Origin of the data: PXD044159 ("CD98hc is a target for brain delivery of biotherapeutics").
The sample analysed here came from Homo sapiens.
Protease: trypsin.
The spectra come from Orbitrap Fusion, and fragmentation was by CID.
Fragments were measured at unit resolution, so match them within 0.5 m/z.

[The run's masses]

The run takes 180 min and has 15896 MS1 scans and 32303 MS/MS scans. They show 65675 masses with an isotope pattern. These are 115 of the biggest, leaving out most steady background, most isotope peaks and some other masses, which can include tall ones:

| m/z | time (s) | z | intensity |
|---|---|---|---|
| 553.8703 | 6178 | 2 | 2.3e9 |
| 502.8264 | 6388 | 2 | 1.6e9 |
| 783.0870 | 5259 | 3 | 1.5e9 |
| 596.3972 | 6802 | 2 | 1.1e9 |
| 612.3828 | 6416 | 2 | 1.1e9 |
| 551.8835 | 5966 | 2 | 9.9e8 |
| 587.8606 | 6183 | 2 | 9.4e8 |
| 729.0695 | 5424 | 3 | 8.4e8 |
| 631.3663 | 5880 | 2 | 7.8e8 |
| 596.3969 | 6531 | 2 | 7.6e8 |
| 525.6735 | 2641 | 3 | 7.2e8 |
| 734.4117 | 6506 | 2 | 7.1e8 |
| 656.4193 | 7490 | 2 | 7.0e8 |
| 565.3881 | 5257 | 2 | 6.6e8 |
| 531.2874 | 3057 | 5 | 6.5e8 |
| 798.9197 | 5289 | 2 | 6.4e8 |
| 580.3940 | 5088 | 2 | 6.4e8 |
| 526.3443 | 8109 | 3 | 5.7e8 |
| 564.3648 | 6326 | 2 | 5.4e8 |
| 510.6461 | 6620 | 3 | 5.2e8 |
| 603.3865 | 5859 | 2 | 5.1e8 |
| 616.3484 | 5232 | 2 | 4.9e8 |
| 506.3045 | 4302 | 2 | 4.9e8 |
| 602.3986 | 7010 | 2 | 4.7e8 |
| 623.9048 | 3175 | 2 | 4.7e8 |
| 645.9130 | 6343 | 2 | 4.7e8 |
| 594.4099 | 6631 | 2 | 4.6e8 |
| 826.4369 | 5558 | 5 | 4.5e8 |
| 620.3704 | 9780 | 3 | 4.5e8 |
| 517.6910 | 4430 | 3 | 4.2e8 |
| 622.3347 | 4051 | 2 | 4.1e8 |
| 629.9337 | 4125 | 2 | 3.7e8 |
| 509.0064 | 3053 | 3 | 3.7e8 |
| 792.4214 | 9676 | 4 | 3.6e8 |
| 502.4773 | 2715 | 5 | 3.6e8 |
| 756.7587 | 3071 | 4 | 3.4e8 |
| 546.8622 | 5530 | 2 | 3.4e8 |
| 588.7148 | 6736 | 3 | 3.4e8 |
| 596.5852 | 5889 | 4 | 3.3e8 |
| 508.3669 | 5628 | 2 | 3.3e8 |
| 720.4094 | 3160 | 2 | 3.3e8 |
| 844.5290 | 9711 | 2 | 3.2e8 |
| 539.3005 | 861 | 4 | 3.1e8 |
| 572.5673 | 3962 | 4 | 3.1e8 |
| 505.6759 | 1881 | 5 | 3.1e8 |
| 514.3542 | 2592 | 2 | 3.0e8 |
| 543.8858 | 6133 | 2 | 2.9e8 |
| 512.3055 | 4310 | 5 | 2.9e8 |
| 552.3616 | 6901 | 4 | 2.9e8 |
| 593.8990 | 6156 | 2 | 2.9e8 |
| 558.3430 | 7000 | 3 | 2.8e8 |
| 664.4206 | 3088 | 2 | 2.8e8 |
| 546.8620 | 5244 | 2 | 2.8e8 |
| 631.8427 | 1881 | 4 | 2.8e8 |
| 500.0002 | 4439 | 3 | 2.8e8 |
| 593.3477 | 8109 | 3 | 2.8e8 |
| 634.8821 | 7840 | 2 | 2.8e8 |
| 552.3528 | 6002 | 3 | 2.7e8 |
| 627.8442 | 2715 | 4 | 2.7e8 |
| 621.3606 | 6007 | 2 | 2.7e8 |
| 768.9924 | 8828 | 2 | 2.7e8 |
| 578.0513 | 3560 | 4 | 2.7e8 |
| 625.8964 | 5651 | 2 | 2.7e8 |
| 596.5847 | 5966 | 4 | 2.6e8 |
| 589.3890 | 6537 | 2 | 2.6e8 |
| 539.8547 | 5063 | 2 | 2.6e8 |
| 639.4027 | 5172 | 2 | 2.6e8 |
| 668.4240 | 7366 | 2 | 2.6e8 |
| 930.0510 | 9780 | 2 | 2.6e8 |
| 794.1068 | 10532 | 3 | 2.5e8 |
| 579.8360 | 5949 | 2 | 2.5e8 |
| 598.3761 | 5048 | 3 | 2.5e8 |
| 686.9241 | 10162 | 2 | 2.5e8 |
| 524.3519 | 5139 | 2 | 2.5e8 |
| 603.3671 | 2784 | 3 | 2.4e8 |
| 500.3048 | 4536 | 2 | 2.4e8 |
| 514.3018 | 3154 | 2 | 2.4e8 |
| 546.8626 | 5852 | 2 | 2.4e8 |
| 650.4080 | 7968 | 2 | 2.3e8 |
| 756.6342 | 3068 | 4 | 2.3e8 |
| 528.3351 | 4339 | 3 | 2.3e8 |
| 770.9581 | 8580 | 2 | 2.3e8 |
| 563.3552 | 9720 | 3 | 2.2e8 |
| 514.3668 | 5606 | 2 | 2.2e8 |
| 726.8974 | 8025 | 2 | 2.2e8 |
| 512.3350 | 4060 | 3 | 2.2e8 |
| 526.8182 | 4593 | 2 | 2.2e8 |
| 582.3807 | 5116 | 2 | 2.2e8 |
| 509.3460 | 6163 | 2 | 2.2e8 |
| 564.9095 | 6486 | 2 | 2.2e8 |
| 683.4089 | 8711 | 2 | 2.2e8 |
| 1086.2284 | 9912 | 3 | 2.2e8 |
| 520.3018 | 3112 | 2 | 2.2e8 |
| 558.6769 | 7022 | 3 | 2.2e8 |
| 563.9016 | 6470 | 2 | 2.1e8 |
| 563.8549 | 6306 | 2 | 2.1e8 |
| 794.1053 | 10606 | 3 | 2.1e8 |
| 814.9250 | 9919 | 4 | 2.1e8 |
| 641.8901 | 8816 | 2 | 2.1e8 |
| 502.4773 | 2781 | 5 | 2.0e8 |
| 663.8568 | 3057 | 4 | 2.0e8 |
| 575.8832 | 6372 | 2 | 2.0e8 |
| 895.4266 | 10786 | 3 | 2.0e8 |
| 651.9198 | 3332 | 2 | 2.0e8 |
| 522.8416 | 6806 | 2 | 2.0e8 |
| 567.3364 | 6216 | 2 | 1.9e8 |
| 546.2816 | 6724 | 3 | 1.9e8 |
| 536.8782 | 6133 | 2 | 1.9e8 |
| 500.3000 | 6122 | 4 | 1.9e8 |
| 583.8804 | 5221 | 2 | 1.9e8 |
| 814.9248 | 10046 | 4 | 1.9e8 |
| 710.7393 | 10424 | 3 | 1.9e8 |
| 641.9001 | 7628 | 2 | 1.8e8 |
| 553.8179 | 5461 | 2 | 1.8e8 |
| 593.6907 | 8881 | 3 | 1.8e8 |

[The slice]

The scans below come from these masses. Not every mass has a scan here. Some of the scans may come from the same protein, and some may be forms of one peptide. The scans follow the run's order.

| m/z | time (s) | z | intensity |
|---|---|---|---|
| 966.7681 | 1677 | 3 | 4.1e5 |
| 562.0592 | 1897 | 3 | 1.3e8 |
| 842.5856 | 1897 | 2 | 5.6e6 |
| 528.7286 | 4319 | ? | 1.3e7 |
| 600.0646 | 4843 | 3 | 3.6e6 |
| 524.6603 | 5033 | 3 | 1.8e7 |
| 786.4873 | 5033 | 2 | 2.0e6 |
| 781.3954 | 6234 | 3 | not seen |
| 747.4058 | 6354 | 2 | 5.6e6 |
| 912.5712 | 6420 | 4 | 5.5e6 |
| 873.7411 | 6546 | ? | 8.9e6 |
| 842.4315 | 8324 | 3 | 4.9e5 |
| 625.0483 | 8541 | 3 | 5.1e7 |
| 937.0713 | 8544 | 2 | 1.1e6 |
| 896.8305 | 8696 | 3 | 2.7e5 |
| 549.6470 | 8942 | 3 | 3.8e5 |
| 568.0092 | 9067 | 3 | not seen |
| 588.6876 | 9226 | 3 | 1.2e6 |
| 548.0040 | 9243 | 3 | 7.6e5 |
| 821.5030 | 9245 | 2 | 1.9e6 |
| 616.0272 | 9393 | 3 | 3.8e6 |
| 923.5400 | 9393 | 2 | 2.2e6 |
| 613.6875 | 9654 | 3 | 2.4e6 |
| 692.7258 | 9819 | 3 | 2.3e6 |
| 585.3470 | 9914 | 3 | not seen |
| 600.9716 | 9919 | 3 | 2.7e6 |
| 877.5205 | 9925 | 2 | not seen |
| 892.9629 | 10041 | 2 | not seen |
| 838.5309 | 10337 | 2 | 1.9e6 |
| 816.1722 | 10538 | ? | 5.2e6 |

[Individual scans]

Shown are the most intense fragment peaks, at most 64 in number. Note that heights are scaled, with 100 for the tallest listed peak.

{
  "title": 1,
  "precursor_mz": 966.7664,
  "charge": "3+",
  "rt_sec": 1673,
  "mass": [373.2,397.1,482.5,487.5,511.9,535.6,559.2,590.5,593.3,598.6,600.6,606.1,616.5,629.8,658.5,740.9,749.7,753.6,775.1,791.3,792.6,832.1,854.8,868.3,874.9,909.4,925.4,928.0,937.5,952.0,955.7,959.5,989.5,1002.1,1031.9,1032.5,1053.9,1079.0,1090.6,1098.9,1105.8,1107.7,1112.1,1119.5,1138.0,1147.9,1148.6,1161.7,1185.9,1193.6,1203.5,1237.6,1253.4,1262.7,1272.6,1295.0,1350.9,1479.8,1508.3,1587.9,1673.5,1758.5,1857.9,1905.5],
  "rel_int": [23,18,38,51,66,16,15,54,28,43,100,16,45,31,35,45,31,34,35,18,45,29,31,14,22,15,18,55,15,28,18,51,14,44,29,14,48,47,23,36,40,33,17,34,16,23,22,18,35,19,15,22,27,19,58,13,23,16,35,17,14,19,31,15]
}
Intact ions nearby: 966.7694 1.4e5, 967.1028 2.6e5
Marked peaks: 775.1 b11++ | 792.6 y5 | 832.1 b13++ | 989.5 b16++ | 1032.5 b7 | 1053.9 b17++ | 1090.6 y8-NH3 | 1107.7 y8 | 1138.0 b19-H2O++ | 1147.9 y17++ | 1161.7 b8 | 1253.4 b21-H2O++ or b21-NH3++ | 1272.6 b9-H2O | 1350.9 y11 | 1479.8 y12
Putative peptide: EESEEAK[+229.1629]EEEEGGEGEEGEETK[+229.1629]
Probability: 99%
Protein: Neurofilament light polypeptide (NEFL, P07196)

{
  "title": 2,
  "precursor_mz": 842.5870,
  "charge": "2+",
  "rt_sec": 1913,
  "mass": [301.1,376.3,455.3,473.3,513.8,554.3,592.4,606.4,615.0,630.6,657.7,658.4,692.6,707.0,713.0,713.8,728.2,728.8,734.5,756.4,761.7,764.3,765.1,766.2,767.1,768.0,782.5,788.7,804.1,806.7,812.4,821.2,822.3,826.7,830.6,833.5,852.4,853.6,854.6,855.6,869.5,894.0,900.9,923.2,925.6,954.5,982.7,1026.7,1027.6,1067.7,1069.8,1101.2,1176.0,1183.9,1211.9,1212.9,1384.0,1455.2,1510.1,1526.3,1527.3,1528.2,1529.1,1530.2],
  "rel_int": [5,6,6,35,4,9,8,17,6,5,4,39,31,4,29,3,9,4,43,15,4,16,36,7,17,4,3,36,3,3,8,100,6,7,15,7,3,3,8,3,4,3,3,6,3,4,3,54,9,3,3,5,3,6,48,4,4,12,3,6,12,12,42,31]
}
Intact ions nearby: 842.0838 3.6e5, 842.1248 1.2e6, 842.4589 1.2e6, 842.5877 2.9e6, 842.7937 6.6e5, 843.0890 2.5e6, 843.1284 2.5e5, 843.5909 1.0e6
Marked peaks: 301.1 b1 | 376.3 y1 | 455.3 y2-H2O | 473.3 y2 | 513.8 y5++ | 606.4 b5++ | 658.4 b2 | 692.6 y6++ | 830.6 y3 | 833.5 p-H2O++ | 854.6 b4 | 855.6 b4 13C | 1026.7 y5 | 1027.6 y5 13C | 1211.9 b5 | 1212.9 b5 13C | 1384.0 y6
Putative peptide: [+229.1629]-AK[+229.1629]PVK[+229.1629]PK[+229.1629]
Probability: 98%
Protein: Histone H1.0 (H1-0, P07305)

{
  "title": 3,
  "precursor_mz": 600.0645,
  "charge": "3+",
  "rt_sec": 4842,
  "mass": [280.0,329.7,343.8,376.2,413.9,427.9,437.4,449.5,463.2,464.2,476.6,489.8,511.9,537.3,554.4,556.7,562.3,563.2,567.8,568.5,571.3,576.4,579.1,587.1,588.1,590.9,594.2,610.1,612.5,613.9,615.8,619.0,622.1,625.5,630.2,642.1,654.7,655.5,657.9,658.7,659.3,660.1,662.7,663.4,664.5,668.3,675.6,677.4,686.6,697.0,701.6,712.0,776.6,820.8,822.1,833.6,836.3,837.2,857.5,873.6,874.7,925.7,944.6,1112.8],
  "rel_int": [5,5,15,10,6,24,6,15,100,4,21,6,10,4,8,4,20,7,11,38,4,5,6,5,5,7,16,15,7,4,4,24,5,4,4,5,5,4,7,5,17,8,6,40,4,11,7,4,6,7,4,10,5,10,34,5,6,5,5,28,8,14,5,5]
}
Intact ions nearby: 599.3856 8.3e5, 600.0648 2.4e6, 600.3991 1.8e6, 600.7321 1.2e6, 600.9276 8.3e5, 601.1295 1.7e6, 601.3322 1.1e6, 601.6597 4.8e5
Marked peaks: 343.8 b2++ | 376.2 y1 | 427.9 b4++ | 437.4 y6++ | 463.2 y2 | 464.2 y2 13C | 511.9 b6++ | 562.3 y3 | 563.2 y3 13C | 568.5 b7++ | 594.2 p-H2O+++ | 610.1 b8-H2O++ | 619.0 b8++ | 663.4 y4 | 664.5 y4 13C | 686.6 b2 | 712.0 b10++ | 776.6 y5 | 873.6 y6 | 874.7 y6 13C | 925.7 b5 | 944.6 y7 | 1112.8 y9
Putative peptide: [+229.1629]-K[+229.1629]VPAAPITVSK[+229.1629]
Probability: 99%
Protein: Zinc finger protein 512B (ZNF512B, Q96KM6)

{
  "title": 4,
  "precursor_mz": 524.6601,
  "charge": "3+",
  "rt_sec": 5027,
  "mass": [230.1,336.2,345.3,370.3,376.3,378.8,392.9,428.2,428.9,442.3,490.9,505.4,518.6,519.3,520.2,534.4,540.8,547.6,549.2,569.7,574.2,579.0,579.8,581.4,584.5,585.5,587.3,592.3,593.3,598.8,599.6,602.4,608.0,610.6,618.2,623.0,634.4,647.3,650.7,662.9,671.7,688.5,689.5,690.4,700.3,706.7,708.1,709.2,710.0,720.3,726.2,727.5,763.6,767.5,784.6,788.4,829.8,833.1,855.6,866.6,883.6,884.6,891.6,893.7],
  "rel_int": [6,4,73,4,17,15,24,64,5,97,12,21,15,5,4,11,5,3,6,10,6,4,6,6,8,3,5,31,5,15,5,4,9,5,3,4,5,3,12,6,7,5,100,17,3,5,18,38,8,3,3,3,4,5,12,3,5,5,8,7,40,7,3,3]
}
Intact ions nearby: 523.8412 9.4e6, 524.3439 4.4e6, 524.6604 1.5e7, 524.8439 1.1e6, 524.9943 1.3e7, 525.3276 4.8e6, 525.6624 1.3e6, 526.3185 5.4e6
Marked peaks: 345.3 y4++ | 376.3 y1 | 392.9 b4++ | 442.3 b5++ | 490.9 b6++ | 505.4 y2 | 534.4 b7++ | 592.3 y3 | 593.3 y3 13C | 598.8 b8++ | 689.5 y4 | 690.4 y4 13C | 784.6 b4 | 788.4 y5 | 883.6 b5 | 884.6 b5 13C
Putative peptide: [+229.1629]-RLVWVPSEK[+229.1629]
Probability: 99%
Protein: Myosin-11 (MYH11, P35749)

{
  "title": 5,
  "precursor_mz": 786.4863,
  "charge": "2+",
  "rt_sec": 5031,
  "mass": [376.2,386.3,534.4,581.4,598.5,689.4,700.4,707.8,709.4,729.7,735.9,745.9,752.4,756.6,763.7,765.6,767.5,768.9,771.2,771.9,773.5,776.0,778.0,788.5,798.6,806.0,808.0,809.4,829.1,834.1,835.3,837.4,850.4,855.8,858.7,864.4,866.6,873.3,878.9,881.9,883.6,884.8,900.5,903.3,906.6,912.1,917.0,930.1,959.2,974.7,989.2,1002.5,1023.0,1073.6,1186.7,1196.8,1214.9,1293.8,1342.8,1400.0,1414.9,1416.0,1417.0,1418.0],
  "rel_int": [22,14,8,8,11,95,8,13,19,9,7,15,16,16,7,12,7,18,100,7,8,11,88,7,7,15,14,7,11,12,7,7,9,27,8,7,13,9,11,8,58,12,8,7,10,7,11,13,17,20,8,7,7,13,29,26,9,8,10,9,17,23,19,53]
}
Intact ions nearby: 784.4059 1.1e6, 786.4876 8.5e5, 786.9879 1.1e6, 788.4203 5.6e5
Same neutral mass as scan 4, at another charge and at about the same time. Shared peaks include scan 4's b5, b7++, y1, y4 and y5.
Marked peaks: 376.2 y1 | 386.3 b1 | 534.4 b7++ | 581.4 b3-NH3 | 598.5 b3 | 689.4 y4 | 767.5 b4-NH3 | 778.0 p-H2O++ | 788.5 y5 | 866.6 b5-NH3 | 883.6 b5 | 884.8 b5 13C | 1073.6 y7 | 1186.7 y8 | 1196.8 b8
Putative peptide: [+229.1629]-RLVWVPSEK[+229.1629]
Probability: 99%
Protein: Myosin-11 (MYH11, P35749)

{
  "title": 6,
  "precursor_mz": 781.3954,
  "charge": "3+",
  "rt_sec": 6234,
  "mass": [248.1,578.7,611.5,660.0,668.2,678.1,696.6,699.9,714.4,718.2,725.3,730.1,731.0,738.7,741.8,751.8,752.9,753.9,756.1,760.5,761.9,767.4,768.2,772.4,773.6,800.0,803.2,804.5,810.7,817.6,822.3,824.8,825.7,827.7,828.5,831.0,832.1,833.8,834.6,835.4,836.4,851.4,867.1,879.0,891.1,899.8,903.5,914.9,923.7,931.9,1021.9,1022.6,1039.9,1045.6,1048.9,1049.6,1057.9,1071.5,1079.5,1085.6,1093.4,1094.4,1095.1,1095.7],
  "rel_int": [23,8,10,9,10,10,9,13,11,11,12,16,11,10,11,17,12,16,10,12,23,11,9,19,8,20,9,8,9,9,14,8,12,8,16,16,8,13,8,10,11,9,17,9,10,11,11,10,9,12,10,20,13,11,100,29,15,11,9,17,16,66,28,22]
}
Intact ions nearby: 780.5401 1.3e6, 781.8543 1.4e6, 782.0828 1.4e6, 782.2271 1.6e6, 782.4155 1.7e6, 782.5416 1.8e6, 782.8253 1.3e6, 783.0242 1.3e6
Marked peaks: no assignments
Putative peptide: not identified

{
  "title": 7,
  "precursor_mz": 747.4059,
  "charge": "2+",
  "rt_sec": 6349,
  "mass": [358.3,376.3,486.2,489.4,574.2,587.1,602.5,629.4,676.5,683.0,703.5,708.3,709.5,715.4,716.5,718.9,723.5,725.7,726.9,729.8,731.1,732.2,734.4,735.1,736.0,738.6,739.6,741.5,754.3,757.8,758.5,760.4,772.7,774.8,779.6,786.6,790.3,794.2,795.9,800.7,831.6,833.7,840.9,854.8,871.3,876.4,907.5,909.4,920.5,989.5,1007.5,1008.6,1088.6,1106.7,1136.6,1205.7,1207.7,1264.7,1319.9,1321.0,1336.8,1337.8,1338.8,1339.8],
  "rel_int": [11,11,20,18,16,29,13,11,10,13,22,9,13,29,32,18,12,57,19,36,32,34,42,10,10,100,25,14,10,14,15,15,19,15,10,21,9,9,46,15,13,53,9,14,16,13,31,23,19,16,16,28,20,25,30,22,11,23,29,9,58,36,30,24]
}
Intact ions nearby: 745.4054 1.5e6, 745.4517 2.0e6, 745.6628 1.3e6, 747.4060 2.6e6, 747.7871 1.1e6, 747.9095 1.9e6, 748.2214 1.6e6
Marked peaks: 358.3 b2 | 486.2 b3 | 574.2 y5 | 716.5 b5-H2O | 734.4 b5 | 738.6 p-H2O++ | 760.4 y6 | 907.5 y7 | 920.5 b6 | 989.5 b7-H2O | 1007.5 b7 | 1008.6 y8 | 1088.6 b8-H2O | 1106.7 b8 | 1136.6 y9 | 1205.7 b9 | 1207.7 y10 | 1319.9 b10 | 1321.0 b10 13C
Putative peptide: [+229.1629]-GAQTFWSVVNR
Probability: 99%
Protein: Huntingtin-interacting protein 1 (HIP1, O00291)

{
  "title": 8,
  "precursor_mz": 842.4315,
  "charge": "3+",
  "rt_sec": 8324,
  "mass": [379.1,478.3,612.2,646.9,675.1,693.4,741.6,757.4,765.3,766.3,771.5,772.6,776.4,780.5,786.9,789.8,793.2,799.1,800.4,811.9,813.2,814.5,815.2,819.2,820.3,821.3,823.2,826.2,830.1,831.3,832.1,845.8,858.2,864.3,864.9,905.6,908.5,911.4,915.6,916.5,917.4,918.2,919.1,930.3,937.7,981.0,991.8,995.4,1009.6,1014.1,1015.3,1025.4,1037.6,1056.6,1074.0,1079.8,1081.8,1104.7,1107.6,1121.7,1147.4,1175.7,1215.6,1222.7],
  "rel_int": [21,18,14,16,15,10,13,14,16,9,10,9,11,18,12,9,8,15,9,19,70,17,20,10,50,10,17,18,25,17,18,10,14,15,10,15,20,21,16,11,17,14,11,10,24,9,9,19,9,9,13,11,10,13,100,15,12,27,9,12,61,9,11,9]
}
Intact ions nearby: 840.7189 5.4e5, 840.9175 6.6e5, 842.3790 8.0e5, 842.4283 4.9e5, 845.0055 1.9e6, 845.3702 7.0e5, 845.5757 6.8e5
Marked peaks: 379.1 y3 | 478.3 y4 | 693.4 y6 | 765.3 b5 or b13++ | 780.5 y7 | 908.5 y8 | 995.4 y9 | 1074.0 b19++ | 1121.7 b9 | 1147.4 b20++ | 1175.7 b21++ | 1215.6 y11 | 1222.7 b10
Putative peptide: [+229.1629]-LSFTSVGSITSGYSQSSQVFGR at M+1
Probability: 80%
Runners-up: something unlisted [20%]
Protein: Neurofilament light polypeptide (NEFL, P07196), if the peptide is right

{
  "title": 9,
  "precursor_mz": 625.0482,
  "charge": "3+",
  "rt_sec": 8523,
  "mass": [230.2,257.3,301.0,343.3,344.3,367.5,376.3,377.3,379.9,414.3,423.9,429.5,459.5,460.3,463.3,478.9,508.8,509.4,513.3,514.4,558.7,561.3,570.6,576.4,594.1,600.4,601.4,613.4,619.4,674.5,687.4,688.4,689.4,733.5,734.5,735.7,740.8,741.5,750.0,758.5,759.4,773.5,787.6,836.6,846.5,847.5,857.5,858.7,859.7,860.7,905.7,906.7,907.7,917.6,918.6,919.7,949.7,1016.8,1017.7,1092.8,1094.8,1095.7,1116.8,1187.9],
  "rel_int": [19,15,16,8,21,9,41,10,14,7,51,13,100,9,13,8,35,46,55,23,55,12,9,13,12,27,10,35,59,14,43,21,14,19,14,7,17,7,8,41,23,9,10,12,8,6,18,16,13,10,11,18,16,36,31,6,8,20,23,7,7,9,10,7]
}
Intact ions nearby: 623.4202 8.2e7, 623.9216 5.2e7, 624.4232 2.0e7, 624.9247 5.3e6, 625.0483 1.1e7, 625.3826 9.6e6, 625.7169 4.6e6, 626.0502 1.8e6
Marked peaks: 257.3 y2++ | 343.3 y8+++ | 344.3 y4++ | 376.3 y1 | 377.3 y1 13C | 379.9 y5++ | 414.3 a2 | 423.9 b5++ | 429.5 y6++ | 459.5 b6++ | 478.9 y7++ | 508.8 b7++ | 513.3 y2 | 558.7 b8++ | 594.1 b9++ | 600.4 y3 | 601.4 y3 13C | 619.4 p-H2O+++ | 687.4 y4 | 688.4 y4 13C | 733.5 b4 | 741.5 y5-NH3 | 758.5 y5 | 759.4 y5 13C | 846.5 b5 | 857.5 y6 | 917.6 b6 | 1016.8 b7
Putative peptide: [+229.1629]-VIQYLAVVASSHK[+229.1629]
Probability: 99%
Protein: Myosin-11 (MYH11, P35749)

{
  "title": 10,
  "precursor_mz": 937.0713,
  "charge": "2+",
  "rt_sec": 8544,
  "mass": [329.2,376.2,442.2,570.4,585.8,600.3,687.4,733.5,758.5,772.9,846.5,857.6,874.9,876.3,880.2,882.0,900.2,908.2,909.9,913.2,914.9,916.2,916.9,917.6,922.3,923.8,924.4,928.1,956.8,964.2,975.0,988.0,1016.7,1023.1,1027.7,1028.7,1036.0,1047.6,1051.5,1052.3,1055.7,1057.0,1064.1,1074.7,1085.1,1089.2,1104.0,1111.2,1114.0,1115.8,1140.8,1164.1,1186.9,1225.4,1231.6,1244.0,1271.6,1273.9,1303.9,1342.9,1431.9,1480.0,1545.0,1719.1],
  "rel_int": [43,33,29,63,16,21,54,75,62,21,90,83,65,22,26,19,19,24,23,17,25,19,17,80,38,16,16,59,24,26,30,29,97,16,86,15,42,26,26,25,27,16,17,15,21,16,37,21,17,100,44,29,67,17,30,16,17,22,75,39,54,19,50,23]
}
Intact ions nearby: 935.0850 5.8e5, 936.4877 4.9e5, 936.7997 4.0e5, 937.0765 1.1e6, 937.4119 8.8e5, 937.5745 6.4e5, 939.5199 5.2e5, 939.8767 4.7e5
Same neutral mass as scan 9, at another charge and at about the same time. Shared peaks include that scan's b5, b6, b7, y1, y3, y4, y5 and y6.
Marked peaks: 329.2 b1 | 376.2 y1 | 442.2 b2 | 570.4 b3 | 600.3 y3 | 687.4 y4 | 733.5 b4 | 758.5 y5 | 772.9 y12++ | 846.5 b5 | 857.6 y6 | 917.6 b6 | 928.1 p-H2O++ | 956.8 y7 | 1016.7 b7 | 1027.7 y8 | 1028.7 y8 13C | 1115.8 b8 | 1140.8 y9 | 1186.9 b9 | 1273.9 b10 | 1303.9 y10 | 1342.9 b11-H2O | 1431.9 y11 | 1480.0 b12-H2O | 1545.0 y12
Putative peptide: [+229.1629]-VIQYLAVVASSHK[+229.1629]
Probability: 99%
Protein: Myosin-11 (MYH11, P35749)

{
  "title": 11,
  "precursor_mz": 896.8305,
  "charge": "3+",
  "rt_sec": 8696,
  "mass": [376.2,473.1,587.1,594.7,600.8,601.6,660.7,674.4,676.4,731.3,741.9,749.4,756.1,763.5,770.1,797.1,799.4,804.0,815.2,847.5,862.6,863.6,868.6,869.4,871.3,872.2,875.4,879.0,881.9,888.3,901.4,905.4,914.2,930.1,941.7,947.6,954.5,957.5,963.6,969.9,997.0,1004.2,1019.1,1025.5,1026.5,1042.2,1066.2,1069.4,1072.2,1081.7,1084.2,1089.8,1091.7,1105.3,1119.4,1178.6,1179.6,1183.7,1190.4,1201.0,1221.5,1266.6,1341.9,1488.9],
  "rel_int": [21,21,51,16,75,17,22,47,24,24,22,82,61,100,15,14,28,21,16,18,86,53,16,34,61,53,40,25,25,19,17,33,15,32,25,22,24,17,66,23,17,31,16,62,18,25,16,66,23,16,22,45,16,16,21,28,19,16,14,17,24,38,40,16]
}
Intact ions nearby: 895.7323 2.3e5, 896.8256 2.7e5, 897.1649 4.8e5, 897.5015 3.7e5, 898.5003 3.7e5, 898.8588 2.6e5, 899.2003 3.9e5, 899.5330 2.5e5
Marked peaks: 473.1 b4++ | 674.4 b7++ | 676.4 y6 | 756.1 b8++ | 763.5 y7 | 862.6 y8 | 914.2 b11++ | 963.6 y9 or b12++ | 1084.2 b15-H2O++ | 1091.7 y10 | 1178.6 y11 | 1179.6 y11 13C | 1341.9 y12 | 1488.9 y13
Putative peptide: [+229.1629]-K[+229.1629]PFLQQFYSQTVSTASELR
Probability: 99%
Protein: Syndetin (VPS50, Q96JG6)

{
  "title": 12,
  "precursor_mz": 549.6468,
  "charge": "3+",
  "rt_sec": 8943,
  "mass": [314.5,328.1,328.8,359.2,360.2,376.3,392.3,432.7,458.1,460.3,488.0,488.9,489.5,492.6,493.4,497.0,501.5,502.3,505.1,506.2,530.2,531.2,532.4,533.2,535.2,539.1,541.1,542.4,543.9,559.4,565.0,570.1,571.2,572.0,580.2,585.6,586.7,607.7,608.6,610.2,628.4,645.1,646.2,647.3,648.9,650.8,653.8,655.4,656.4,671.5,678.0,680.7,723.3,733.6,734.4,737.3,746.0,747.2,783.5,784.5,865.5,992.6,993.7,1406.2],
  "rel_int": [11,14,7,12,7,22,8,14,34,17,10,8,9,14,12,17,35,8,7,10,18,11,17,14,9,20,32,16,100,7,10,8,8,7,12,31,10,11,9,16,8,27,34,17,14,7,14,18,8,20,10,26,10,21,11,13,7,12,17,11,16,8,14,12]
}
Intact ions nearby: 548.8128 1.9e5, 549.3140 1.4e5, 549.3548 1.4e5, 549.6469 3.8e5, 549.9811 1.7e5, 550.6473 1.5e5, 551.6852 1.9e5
Marked peaks: 359.2 y3 | 432.7 y7++ | 458.1 b6++ | 460.3 y4 | 497.0 y8++ | 501.5 b7++ | 542.4 b3 | 543.9 p-H2O+++ | 585.6 b8-H2O++ | 645.1 b9++ | 646.2 y5 | 647.3 y5 13C | 655.4 b4 | 656.4 b4 13C | 671.5 b10-H2O++ | 680.7 b10++ | 783.5 b5 | 992.6 y8
Putative peptide: [+229.1629]-AQLIQMSWTALR
Probability: 99%
Protein: Ras-associating and dilute domain-containing protein (RADIL, Q96JH8)

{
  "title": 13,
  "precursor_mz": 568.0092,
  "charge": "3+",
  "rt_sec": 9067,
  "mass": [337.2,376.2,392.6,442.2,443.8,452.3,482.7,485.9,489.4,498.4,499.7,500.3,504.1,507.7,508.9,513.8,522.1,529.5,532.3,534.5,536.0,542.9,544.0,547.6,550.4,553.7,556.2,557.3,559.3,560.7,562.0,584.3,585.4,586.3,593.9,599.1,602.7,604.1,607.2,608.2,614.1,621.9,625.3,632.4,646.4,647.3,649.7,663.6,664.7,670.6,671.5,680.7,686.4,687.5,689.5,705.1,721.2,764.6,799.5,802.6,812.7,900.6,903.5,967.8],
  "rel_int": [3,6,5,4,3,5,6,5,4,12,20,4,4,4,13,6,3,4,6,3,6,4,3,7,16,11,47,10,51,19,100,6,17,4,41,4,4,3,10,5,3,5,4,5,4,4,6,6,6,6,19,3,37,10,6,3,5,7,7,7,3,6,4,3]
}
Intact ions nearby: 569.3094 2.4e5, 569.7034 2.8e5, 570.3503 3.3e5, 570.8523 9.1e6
Marked peaks: 498.4 y4 | 508.9 b7++ | 550.4 b8-H2O++ | 559.3 b8++ | 562.0 p-H2O+++ | 585.4 y5 | 586.3 y5 13C | 593.9 b9-H2O++ | 607.2 y11++ | 671.5 y12++ or b4-H2O | 686.4 y6 | 687.5 y6 13C | 689.5 b4 | 799.5 y7 | 900.6 y8 | 903.5 b6
Putative peptide: [+229.1629]-MQVTITLTSPIIR
Probability: 99%
Protein: Zinc finger RNA-binding protein (ZFR, Q96KR1)

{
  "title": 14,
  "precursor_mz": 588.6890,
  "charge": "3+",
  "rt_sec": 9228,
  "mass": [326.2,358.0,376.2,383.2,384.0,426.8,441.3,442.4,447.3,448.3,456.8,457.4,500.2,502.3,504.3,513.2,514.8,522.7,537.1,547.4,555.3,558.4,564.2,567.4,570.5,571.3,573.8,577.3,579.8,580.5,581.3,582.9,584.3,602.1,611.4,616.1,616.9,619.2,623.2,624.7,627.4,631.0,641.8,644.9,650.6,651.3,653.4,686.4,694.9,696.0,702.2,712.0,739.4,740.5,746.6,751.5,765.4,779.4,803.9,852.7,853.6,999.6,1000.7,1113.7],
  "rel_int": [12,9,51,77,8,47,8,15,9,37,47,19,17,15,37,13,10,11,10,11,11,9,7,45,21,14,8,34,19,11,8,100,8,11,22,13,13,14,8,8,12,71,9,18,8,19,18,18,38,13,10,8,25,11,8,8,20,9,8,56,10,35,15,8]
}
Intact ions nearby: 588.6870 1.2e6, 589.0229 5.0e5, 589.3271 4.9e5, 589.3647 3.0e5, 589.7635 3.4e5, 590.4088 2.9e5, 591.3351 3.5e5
Marked peaks: 326.2 y3++ | 376.2 y1 | 383.2 y4++ | 426.8 b6++ | 442.4 b2 | 456.8 y5++ | 500.2 b7++ | 504.3 y2 | 513.2 y6++ | 582.9 p-H2O+++ | 631.0 b9++ | 651.3 y3 | 694.9 b10++ | 739.4 b5 | 740.5 b5 13C | 765.4 y4 | 852.7 b6 | 853.6 b6 13C | 999.6 b7 | 1000.7 b7 13C | 1113.7 b8
Putative peptide: [+229.1629]-IVPSLLFNM[+15.9949]QK[+229.1629]
Probability: 99%
Protein: Protein EFR3 homolog A (EFR3A, Q14156)

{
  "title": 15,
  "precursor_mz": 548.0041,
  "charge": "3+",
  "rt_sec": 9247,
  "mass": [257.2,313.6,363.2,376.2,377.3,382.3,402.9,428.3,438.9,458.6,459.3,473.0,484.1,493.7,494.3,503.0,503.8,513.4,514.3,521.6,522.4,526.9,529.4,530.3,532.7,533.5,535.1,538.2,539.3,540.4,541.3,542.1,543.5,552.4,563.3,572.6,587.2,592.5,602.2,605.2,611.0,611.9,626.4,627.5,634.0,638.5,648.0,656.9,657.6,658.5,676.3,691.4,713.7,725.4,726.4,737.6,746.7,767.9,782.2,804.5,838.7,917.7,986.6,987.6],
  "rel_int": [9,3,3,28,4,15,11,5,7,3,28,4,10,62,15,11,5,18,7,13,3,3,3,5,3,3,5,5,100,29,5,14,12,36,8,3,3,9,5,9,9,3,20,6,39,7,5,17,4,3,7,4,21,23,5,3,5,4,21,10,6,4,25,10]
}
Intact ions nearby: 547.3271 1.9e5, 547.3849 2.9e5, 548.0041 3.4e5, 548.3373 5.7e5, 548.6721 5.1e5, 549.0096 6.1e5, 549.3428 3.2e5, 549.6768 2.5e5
Marked peaks: 376.2 y1 | 402.9 b5++ | 459.3 b6++ | 493.7 b7-H2O++ | 503.0 b7++ | 539.3 y2 | 540.4 y2 13C | 542.1 p-H2O+++ | 543.5 b8-H2O++ | 552.4 b8++ | 634.0 b9++ | 638.5 y3 | 691.4 b4 | 725.4 y4 | 726.4 y4 13C | 804.5 b5 | 917.7 b6 | 986.6 b7-H2O | 987.6 b7-H2O 13C
Putative peptide: [+229.1629]-FTVNIISVYK[+229.1629]
Probability: 99%
Protein: Netrin-1 (NTN1, O95631)

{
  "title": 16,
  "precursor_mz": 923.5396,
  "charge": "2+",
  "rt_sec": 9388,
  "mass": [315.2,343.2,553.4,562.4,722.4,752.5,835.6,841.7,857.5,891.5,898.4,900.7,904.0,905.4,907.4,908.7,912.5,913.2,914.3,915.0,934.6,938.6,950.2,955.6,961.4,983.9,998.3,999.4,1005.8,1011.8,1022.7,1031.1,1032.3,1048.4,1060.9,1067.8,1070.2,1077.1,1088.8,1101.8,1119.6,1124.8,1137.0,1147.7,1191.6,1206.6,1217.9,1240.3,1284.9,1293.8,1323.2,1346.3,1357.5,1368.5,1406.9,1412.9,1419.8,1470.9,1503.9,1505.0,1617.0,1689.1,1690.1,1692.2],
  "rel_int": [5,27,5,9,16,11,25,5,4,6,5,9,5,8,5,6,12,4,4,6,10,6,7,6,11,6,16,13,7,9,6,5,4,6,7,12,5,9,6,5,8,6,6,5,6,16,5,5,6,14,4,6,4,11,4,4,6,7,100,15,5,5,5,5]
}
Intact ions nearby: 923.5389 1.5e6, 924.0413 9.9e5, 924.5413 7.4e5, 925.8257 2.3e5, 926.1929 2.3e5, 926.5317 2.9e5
Marked peaks: 315.2 a1 | 343.2 b1 | 553.4 b3 | 562.4 y2 | 722.4 y3 | 752.5 y11++ | 835.6 y4 | 841.7 b6 | 912.5 b7 | 934.6 y5 | 1005.8 y6 | 1011.8 b8 | 1119.6 y7 | 1124.8 b9 | 1206.6 y8 | 1284.9 b10 | 1293.8 y9 | 1406.9 y10 | 1470.9 b11 | 1503.9 y11 | 1505.0 y11 13C
Putative peptide: [+229.1629]-LPLSSNAVLC[+57.0215]WK[+229.1629]
Probability: 99%
Protein: Huntingtin-interacting protein 1 (HIP1, O00291)

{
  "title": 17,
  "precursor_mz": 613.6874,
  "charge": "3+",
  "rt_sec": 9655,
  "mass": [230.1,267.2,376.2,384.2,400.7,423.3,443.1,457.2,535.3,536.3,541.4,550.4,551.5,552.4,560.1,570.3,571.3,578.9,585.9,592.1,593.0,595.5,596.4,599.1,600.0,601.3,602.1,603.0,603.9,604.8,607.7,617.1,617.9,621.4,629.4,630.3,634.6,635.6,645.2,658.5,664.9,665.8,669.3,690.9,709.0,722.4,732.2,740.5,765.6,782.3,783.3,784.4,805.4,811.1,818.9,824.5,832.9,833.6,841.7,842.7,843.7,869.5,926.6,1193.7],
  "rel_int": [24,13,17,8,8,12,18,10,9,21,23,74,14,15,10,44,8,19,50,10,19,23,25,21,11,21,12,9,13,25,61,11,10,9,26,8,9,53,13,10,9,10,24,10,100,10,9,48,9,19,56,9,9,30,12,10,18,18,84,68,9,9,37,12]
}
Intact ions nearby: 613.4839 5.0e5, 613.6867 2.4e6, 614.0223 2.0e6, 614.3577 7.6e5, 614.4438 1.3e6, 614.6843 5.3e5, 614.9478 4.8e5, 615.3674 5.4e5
Marked peaks: 267.2 b2++ | 400.7 b5++ | 423.3 y3 | 541.4 b8-H2O++ | 550.4 b8++ | 552.4 y4-H2O | 570.3 y4 | 571.3 y4 13C | 585.9 b9++ | 607.7 p-H2O+++ | 629.4 b3-NH3 | 630.3 b3-NH3 13C | 635.6 b10++ | 669.3 y5 | 709.0 b11++ | 732.2 y13++ | 740.5 y6 | 832.9 b13++ | 869.5 y7 | 926.6 y8 | 1193.7 y11
Putative peptide: [+229.1629]-FRLPGLGEAVFFTR
Probability: 99%
Protein: Autophagy-related protein 9A (ATG9A, Q7Z3C6)

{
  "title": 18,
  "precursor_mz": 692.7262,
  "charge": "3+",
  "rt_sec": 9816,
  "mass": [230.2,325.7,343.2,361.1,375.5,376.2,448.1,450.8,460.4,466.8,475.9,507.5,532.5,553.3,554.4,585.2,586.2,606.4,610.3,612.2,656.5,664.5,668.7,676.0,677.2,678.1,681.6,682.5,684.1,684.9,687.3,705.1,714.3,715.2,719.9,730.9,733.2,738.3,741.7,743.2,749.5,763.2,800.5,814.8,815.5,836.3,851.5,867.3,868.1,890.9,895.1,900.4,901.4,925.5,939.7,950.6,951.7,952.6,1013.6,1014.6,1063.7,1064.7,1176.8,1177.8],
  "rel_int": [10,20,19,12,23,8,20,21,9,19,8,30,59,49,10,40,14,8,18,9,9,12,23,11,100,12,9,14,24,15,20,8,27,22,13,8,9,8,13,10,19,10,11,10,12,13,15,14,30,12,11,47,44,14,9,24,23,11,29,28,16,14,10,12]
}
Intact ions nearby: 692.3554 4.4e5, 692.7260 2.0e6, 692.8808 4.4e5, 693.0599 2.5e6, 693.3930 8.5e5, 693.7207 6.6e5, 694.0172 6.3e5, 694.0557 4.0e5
Marked peaks: 343.2 b1 | 448.1 y3 | 450.8 y6++ | 475.9 b7++ | 507.5 y7++ | 532.5 b8++ | 553.3 b3 | 554.4 b3 13C | 585.2 y4 | 586.2 y4 13C | 664.5 y10++ | 714.3 y5 | 749.5 b5 | 836.3 b6 | 867.3 y14++ | 895.1 b13++ | 900.4 y6 | 950.6 b7 | 1013.6 y7 | 1063.7 b8 | 1176.8 b9
Putative peptide: [+229.1629]-IPLPVSNILWEHC[+57.0215]IR
Probability: 99%
Protein: Syndetin (VPS50, Q96JG6)

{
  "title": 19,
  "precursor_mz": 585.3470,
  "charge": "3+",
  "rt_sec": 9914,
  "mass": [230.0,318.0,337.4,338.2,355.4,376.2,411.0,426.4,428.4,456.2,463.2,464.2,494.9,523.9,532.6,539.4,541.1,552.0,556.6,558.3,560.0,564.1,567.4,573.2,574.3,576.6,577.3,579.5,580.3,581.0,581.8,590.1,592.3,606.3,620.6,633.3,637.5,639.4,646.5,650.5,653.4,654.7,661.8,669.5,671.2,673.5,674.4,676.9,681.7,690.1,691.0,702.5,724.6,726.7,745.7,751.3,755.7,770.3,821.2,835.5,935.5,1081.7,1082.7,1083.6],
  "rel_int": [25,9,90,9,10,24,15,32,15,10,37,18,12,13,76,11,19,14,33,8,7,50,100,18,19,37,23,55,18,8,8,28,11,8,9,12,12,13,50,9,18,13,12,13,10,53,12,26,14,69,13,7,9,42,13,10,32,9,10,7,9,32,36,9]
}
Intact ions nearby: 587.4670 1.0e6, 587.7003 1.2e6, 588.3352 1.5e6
Marked peaks: 337.4 y4++ | 376.2 y1 | 411.0 y5++ | 463.2 y2 | 532.6 b7-H2O++ | 558.3 y3-H2O | 576.6 y3 | 579.5 p-H2O+++ | 581.0 b8-H2O++ | 590.1 b8++ | 637.5 b9-H2O++ | 646.5 b9++ | 653.4 b3 | 673.5 y4 | 674.4 y4 13C | 681.7 y10++ | 690.1 b10++ | 1081.7 b7
Putative peptide: [+229.1629]-YFLPPSFPISK[+229.1629]
Probability: 99%
Protein: ATPase MORC2 (MORC2, Q9Y6X9)

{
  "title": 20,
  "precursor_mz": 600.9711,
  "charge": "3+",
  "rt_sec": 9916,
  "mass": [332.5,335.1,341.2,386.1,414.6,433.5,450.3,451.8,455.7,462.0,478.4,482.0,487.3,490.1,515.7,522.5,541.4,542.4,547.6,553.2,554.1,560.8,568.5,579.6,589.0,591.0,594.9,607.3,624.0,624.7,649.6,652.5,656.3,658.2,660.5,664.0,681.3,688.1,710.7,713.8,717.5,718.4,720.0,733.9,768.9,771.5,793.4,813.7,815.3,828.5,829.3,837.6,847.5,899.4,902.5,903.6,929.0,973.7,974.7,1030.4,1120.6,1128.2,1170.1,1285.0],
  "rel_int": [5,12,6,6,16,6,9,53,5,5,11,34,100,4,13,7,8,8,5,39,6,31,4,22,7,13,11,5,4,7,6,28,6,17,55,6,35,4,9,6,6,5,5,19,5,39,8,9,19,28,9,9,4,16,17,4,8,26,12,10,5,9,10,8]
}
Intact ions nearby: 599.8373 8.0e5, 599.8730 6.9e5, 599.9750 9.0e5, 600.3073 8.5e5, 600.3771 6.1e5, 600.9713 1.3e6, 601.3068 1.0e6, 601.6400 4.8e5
Marked peaks: 335.1 y2 | 341.2 y5++ | 414.6 y6++ | 450.3 y7++ | 451.8 b6++ | 478.4 b7-H2O++ | 482.0 y3 | 487.3 b7++ | 515.7 y8++ | 541.4 b3-H2O | 553.2 y4 | 554.1 y4 13C | 560.8 b8++ | 594.9 p-H2O+++ | 624.7 b9++ | 658.2 b4 | 660.5 b10++ | 681.3 y5 | 733.9 b11++ | 771.5 b5 | 813.7 b12++ | 828.5 y6 | 829.3 y6 13C | 899.4 y7 | 902.5 b6 | 903.6 b6 13C | 973.7 b7 | 974.7 b7 13C | 1030.4 y8 | 1120.6 b8
Putative peptide: [+229.1629]-ITDVIMAFQAM[+15.9949]C[+57.0215]R
Probability: 99%
Protein: Myosin-11 (MYH11, P35749)

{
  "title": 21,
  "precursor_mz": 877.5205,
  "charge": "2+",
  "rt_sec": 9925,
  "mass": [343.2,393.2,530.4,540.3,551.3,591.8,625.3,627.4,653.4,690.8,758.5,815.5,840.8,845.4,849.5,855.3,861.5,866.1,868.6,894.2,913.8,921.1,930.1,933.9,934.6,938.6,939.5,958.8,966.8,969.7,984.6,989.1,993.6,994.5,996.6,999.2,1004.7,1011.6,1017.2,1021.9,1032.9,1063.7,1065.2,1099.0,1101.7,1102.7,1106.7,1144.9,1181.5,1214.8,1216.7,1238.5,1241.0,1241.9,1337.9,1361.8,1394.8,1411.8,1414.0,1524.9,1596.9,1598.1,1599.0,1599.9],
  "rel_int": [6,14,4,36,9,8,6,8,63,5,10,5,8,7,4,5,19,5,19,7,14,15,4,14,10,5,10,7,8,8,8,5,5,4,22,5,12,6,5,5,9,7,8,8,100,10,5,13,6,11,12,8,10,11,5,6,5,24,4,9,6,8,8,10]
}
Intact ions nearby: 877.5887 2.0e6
Marked peaks: 393.2 b1 | 540.3 b2 | 551.3 y8++ | 625.3 a3 | 653.4 b3 | 868.6 p-H2O++ | 934.6 b6 | 1004.7 y7 | 1063.7 b7-H2O | 1101.7 y8 | 1102.7 y8 13C | 1214.8 y9 | 1361.8 y10
Putative peptide: [+229.1629]-YFLPPSFPISK[+229.1629]
Probability: 95%
Protein: ATPase MORC2 (MORC2, Q9Y6X9)

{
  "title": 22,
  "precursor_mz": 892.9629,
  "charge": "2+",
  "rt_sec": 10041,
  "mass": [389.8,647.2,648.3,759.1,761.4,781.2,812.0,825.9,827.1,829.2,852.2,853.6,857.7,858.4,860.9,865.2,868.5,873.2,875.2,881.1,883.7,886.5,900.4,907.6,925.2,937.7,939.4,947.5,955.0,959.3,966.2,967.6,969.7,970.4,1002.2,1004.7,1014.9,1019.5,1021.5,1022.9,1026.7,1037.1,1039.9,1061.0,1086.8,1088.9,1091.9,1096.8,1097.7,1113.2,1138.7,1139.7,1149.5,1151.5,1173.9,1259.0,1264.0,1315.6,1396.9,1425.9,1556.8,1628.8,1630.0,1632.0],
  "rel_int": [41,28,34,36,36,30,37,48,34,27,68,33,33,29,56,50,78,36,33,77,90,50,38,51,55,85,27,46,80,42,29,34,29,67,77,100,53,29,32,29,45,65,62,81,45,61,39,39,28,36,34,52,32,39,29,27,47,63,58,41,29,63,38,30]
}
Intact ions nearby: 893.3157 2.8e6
Marked peaks: 647.2 b4 | 781.2 y5 | 883.7 p-H2O++ | 907.6 b6 | 1004.7 b7 | 1138.7 y8
Putative peptide: [+229.1629]-C[+57.0215]ASVIFPAWYWR
Probability: 45%
Runners-up: something unlisted [55%]
Protein: Mas-related G-protein coupled receptor member F (MRGPRF, Q96AM1), if the peptide is right

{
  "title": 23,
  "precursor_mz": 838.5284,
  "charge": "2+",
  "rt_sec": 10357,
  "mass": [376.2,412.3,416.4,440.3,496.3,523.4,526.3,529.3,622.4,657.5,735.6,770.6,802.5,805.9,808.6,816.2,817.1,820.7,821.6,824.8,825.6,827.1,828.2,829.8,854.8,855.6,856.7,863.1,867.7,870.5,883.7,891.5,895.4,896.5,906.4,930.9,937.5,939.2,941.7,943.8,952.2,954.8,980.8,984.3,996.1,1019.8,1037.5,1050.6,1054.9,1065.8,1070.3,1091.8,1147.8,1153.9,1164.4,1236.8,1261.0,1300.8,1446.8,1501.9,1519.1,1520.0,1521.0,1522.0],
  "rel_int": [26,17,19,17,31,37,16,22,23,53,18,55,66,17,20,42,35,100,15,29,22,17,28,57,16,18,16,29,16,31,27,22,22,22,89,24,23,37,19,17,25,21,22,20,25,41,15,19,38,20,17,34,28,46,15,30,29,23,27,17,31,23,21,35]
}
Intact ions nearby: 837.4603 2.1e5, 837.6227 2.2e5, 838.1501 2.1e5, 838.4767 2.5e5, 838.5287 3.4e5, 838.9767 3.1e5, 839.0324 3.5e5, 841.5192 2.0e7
Marked peaks: 376.2 y1 | 416.4 b2 | 523.4 y2 | 529.3 b3 | 622.4 y3 | 657.5 b4 | 735.6 y4 | 770.6 b5 | 829.8 p-H2O++ | 906.4 y6 | 941.7 b7 | 1019.8 y7 | 1054.9 b8 | 1147.8 y8 | 1153.9 b9 | 1261.0 y9 | 1300.8 b10
Putative peptide: [+229.1629]-SVLQLGNIVFK[+229.1629]
Probability: 99%
Protein: Myosin-11 (MYH11, P35749)

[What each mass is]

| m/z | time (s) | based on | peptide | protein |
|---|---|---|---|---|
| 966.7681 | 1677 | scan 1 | EESEEAK[+229.1629]EEEEGGEGEEGEETK[+229.1629] | NEFL |
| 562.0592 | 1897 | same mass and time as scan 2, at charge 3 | [+229.1629]-AK[+229.1629]PVK[+229.1629]PK[+229.1629] | H1-0 |
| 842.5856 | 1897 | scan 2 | [+229.1629]-AK[+229.1629]PVK[+229.1629]PK[+229.1629] | H1-0 |
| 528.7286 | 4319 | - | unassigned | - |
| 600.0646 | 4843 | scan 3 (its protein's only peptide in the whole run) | [+229.1629]-K[+229.1629]VPAAPITVSK[+229.1629] | ZNF512B (rests on one peptide) |
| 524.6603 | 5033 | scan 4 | [+229.1629]-RLVWVPSEK[+229.1629] | MYH11 |
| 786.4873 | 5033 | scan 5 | [+229.1629]-RLVWVPSEK[+229.1629] | MYH11 |
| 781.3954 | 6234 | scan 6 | unassigned | - |
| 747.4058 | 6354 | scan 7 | [+229.1629]-GAQTFWSVVNR | HIP1 |
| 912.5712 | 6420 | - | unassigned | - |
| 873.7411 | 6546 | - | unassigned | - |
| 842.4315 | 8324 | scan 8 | [+229.1629]-LSFTSVGSITSGYSQSSQVFGR at M+1 (uncertain) | NEFL, if the peptide is right |
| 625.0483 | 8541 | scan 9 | [+229.1629]-VIQYLAVVASSHK[+229.1629] | MYH11 |
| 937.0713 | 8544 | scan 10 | [+229.1629]-VIQYLAVVASSHK[+229.1629] | MYH11 |
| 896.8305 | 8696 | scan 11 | [+229.1629]-K[+229.1629]PFLQQFYSQTVSTASELR | VPS50 |
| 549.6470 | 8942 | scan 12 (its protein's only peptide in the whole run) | [+229.1629]-AQLIQMSWTALR | RADIL (rests on one peptide) |
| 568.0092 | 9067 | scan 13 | [+229.1629]-MQVTITLTSPIIR | ZFR |
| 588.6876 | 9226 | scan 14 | [+229.1629]-IVPSLLFNM[+15.9949]QK[+229.1629] | EFR3A |
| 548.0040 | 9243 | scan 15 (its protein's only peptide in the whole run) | [+229.1629]-FTVNIISVYK[+229.1629] | NTN1 (rests on one peptide) |
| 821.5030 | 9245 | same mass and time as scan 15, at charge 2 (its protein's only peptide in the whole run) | [+229.1629]-FTVNIISVYK[+229.1629] | NTN1 (rests on one peptide) |
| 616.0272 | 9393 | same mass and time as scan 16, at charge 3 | [+229.1629]-LPLSSNAVLC[+57.0215]WK[+229.1629] | HIP1 |
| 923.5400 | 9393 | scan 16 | [+229.1629]-LPLSSNAVLC[+57.0215]WK[+229.1629] | HIP1 |
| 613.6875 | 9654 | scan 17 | [+229.1629]-FRLPGLGEAVFFTR | ATG9A |
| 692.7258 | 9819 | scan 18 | [+229.1629]-IPLPVSNILWEHC[+57.0215]IR | VPS50 |
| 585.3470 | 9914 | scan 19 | [+229.1629]-YFLPPSFPISK[+229.1629] | MORC2 |
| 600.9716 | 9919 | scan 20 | [+229.1629]-ITDVIMAFQAM[+15.9949]C[+57.0215]R | MYH11 |
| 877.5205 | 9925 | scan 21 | [+229.1629]-YFLPPSFPISK[+229.1629] | MORC2 |
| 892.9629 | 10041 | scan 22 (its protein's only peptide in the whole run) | [+229.1629]-C[+57.0215]ASVIFPAWYWR (only a guess) | MRGPRF, if the peptide is right (rests on one peptide) |
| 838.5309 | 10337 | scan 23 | [+229.1629]-SVLQLGNIVFK[+229.1629] | MYH11 |
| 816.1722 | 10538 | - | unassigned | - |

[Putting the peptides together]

- Scans 4, 5, 9, 10, 20 and 23: 4 peptides of Myosin-11 (MYH11, P35749). These scans cover residues 34-42, 191-203, 352-362 and 786-798 of its 1972 residues.
- Scans 7 and 16: 2 peptides of Huntingtin-interacting protein 1 (HIP1, O00291). These scans cover residues 72-94 of its 1037 residues.
- Scans 11 and 18: 2 peptides of Syndetin (VPS50, Q96JG6). These scans cover residues 759-777 and 839-853 of its 964 residues.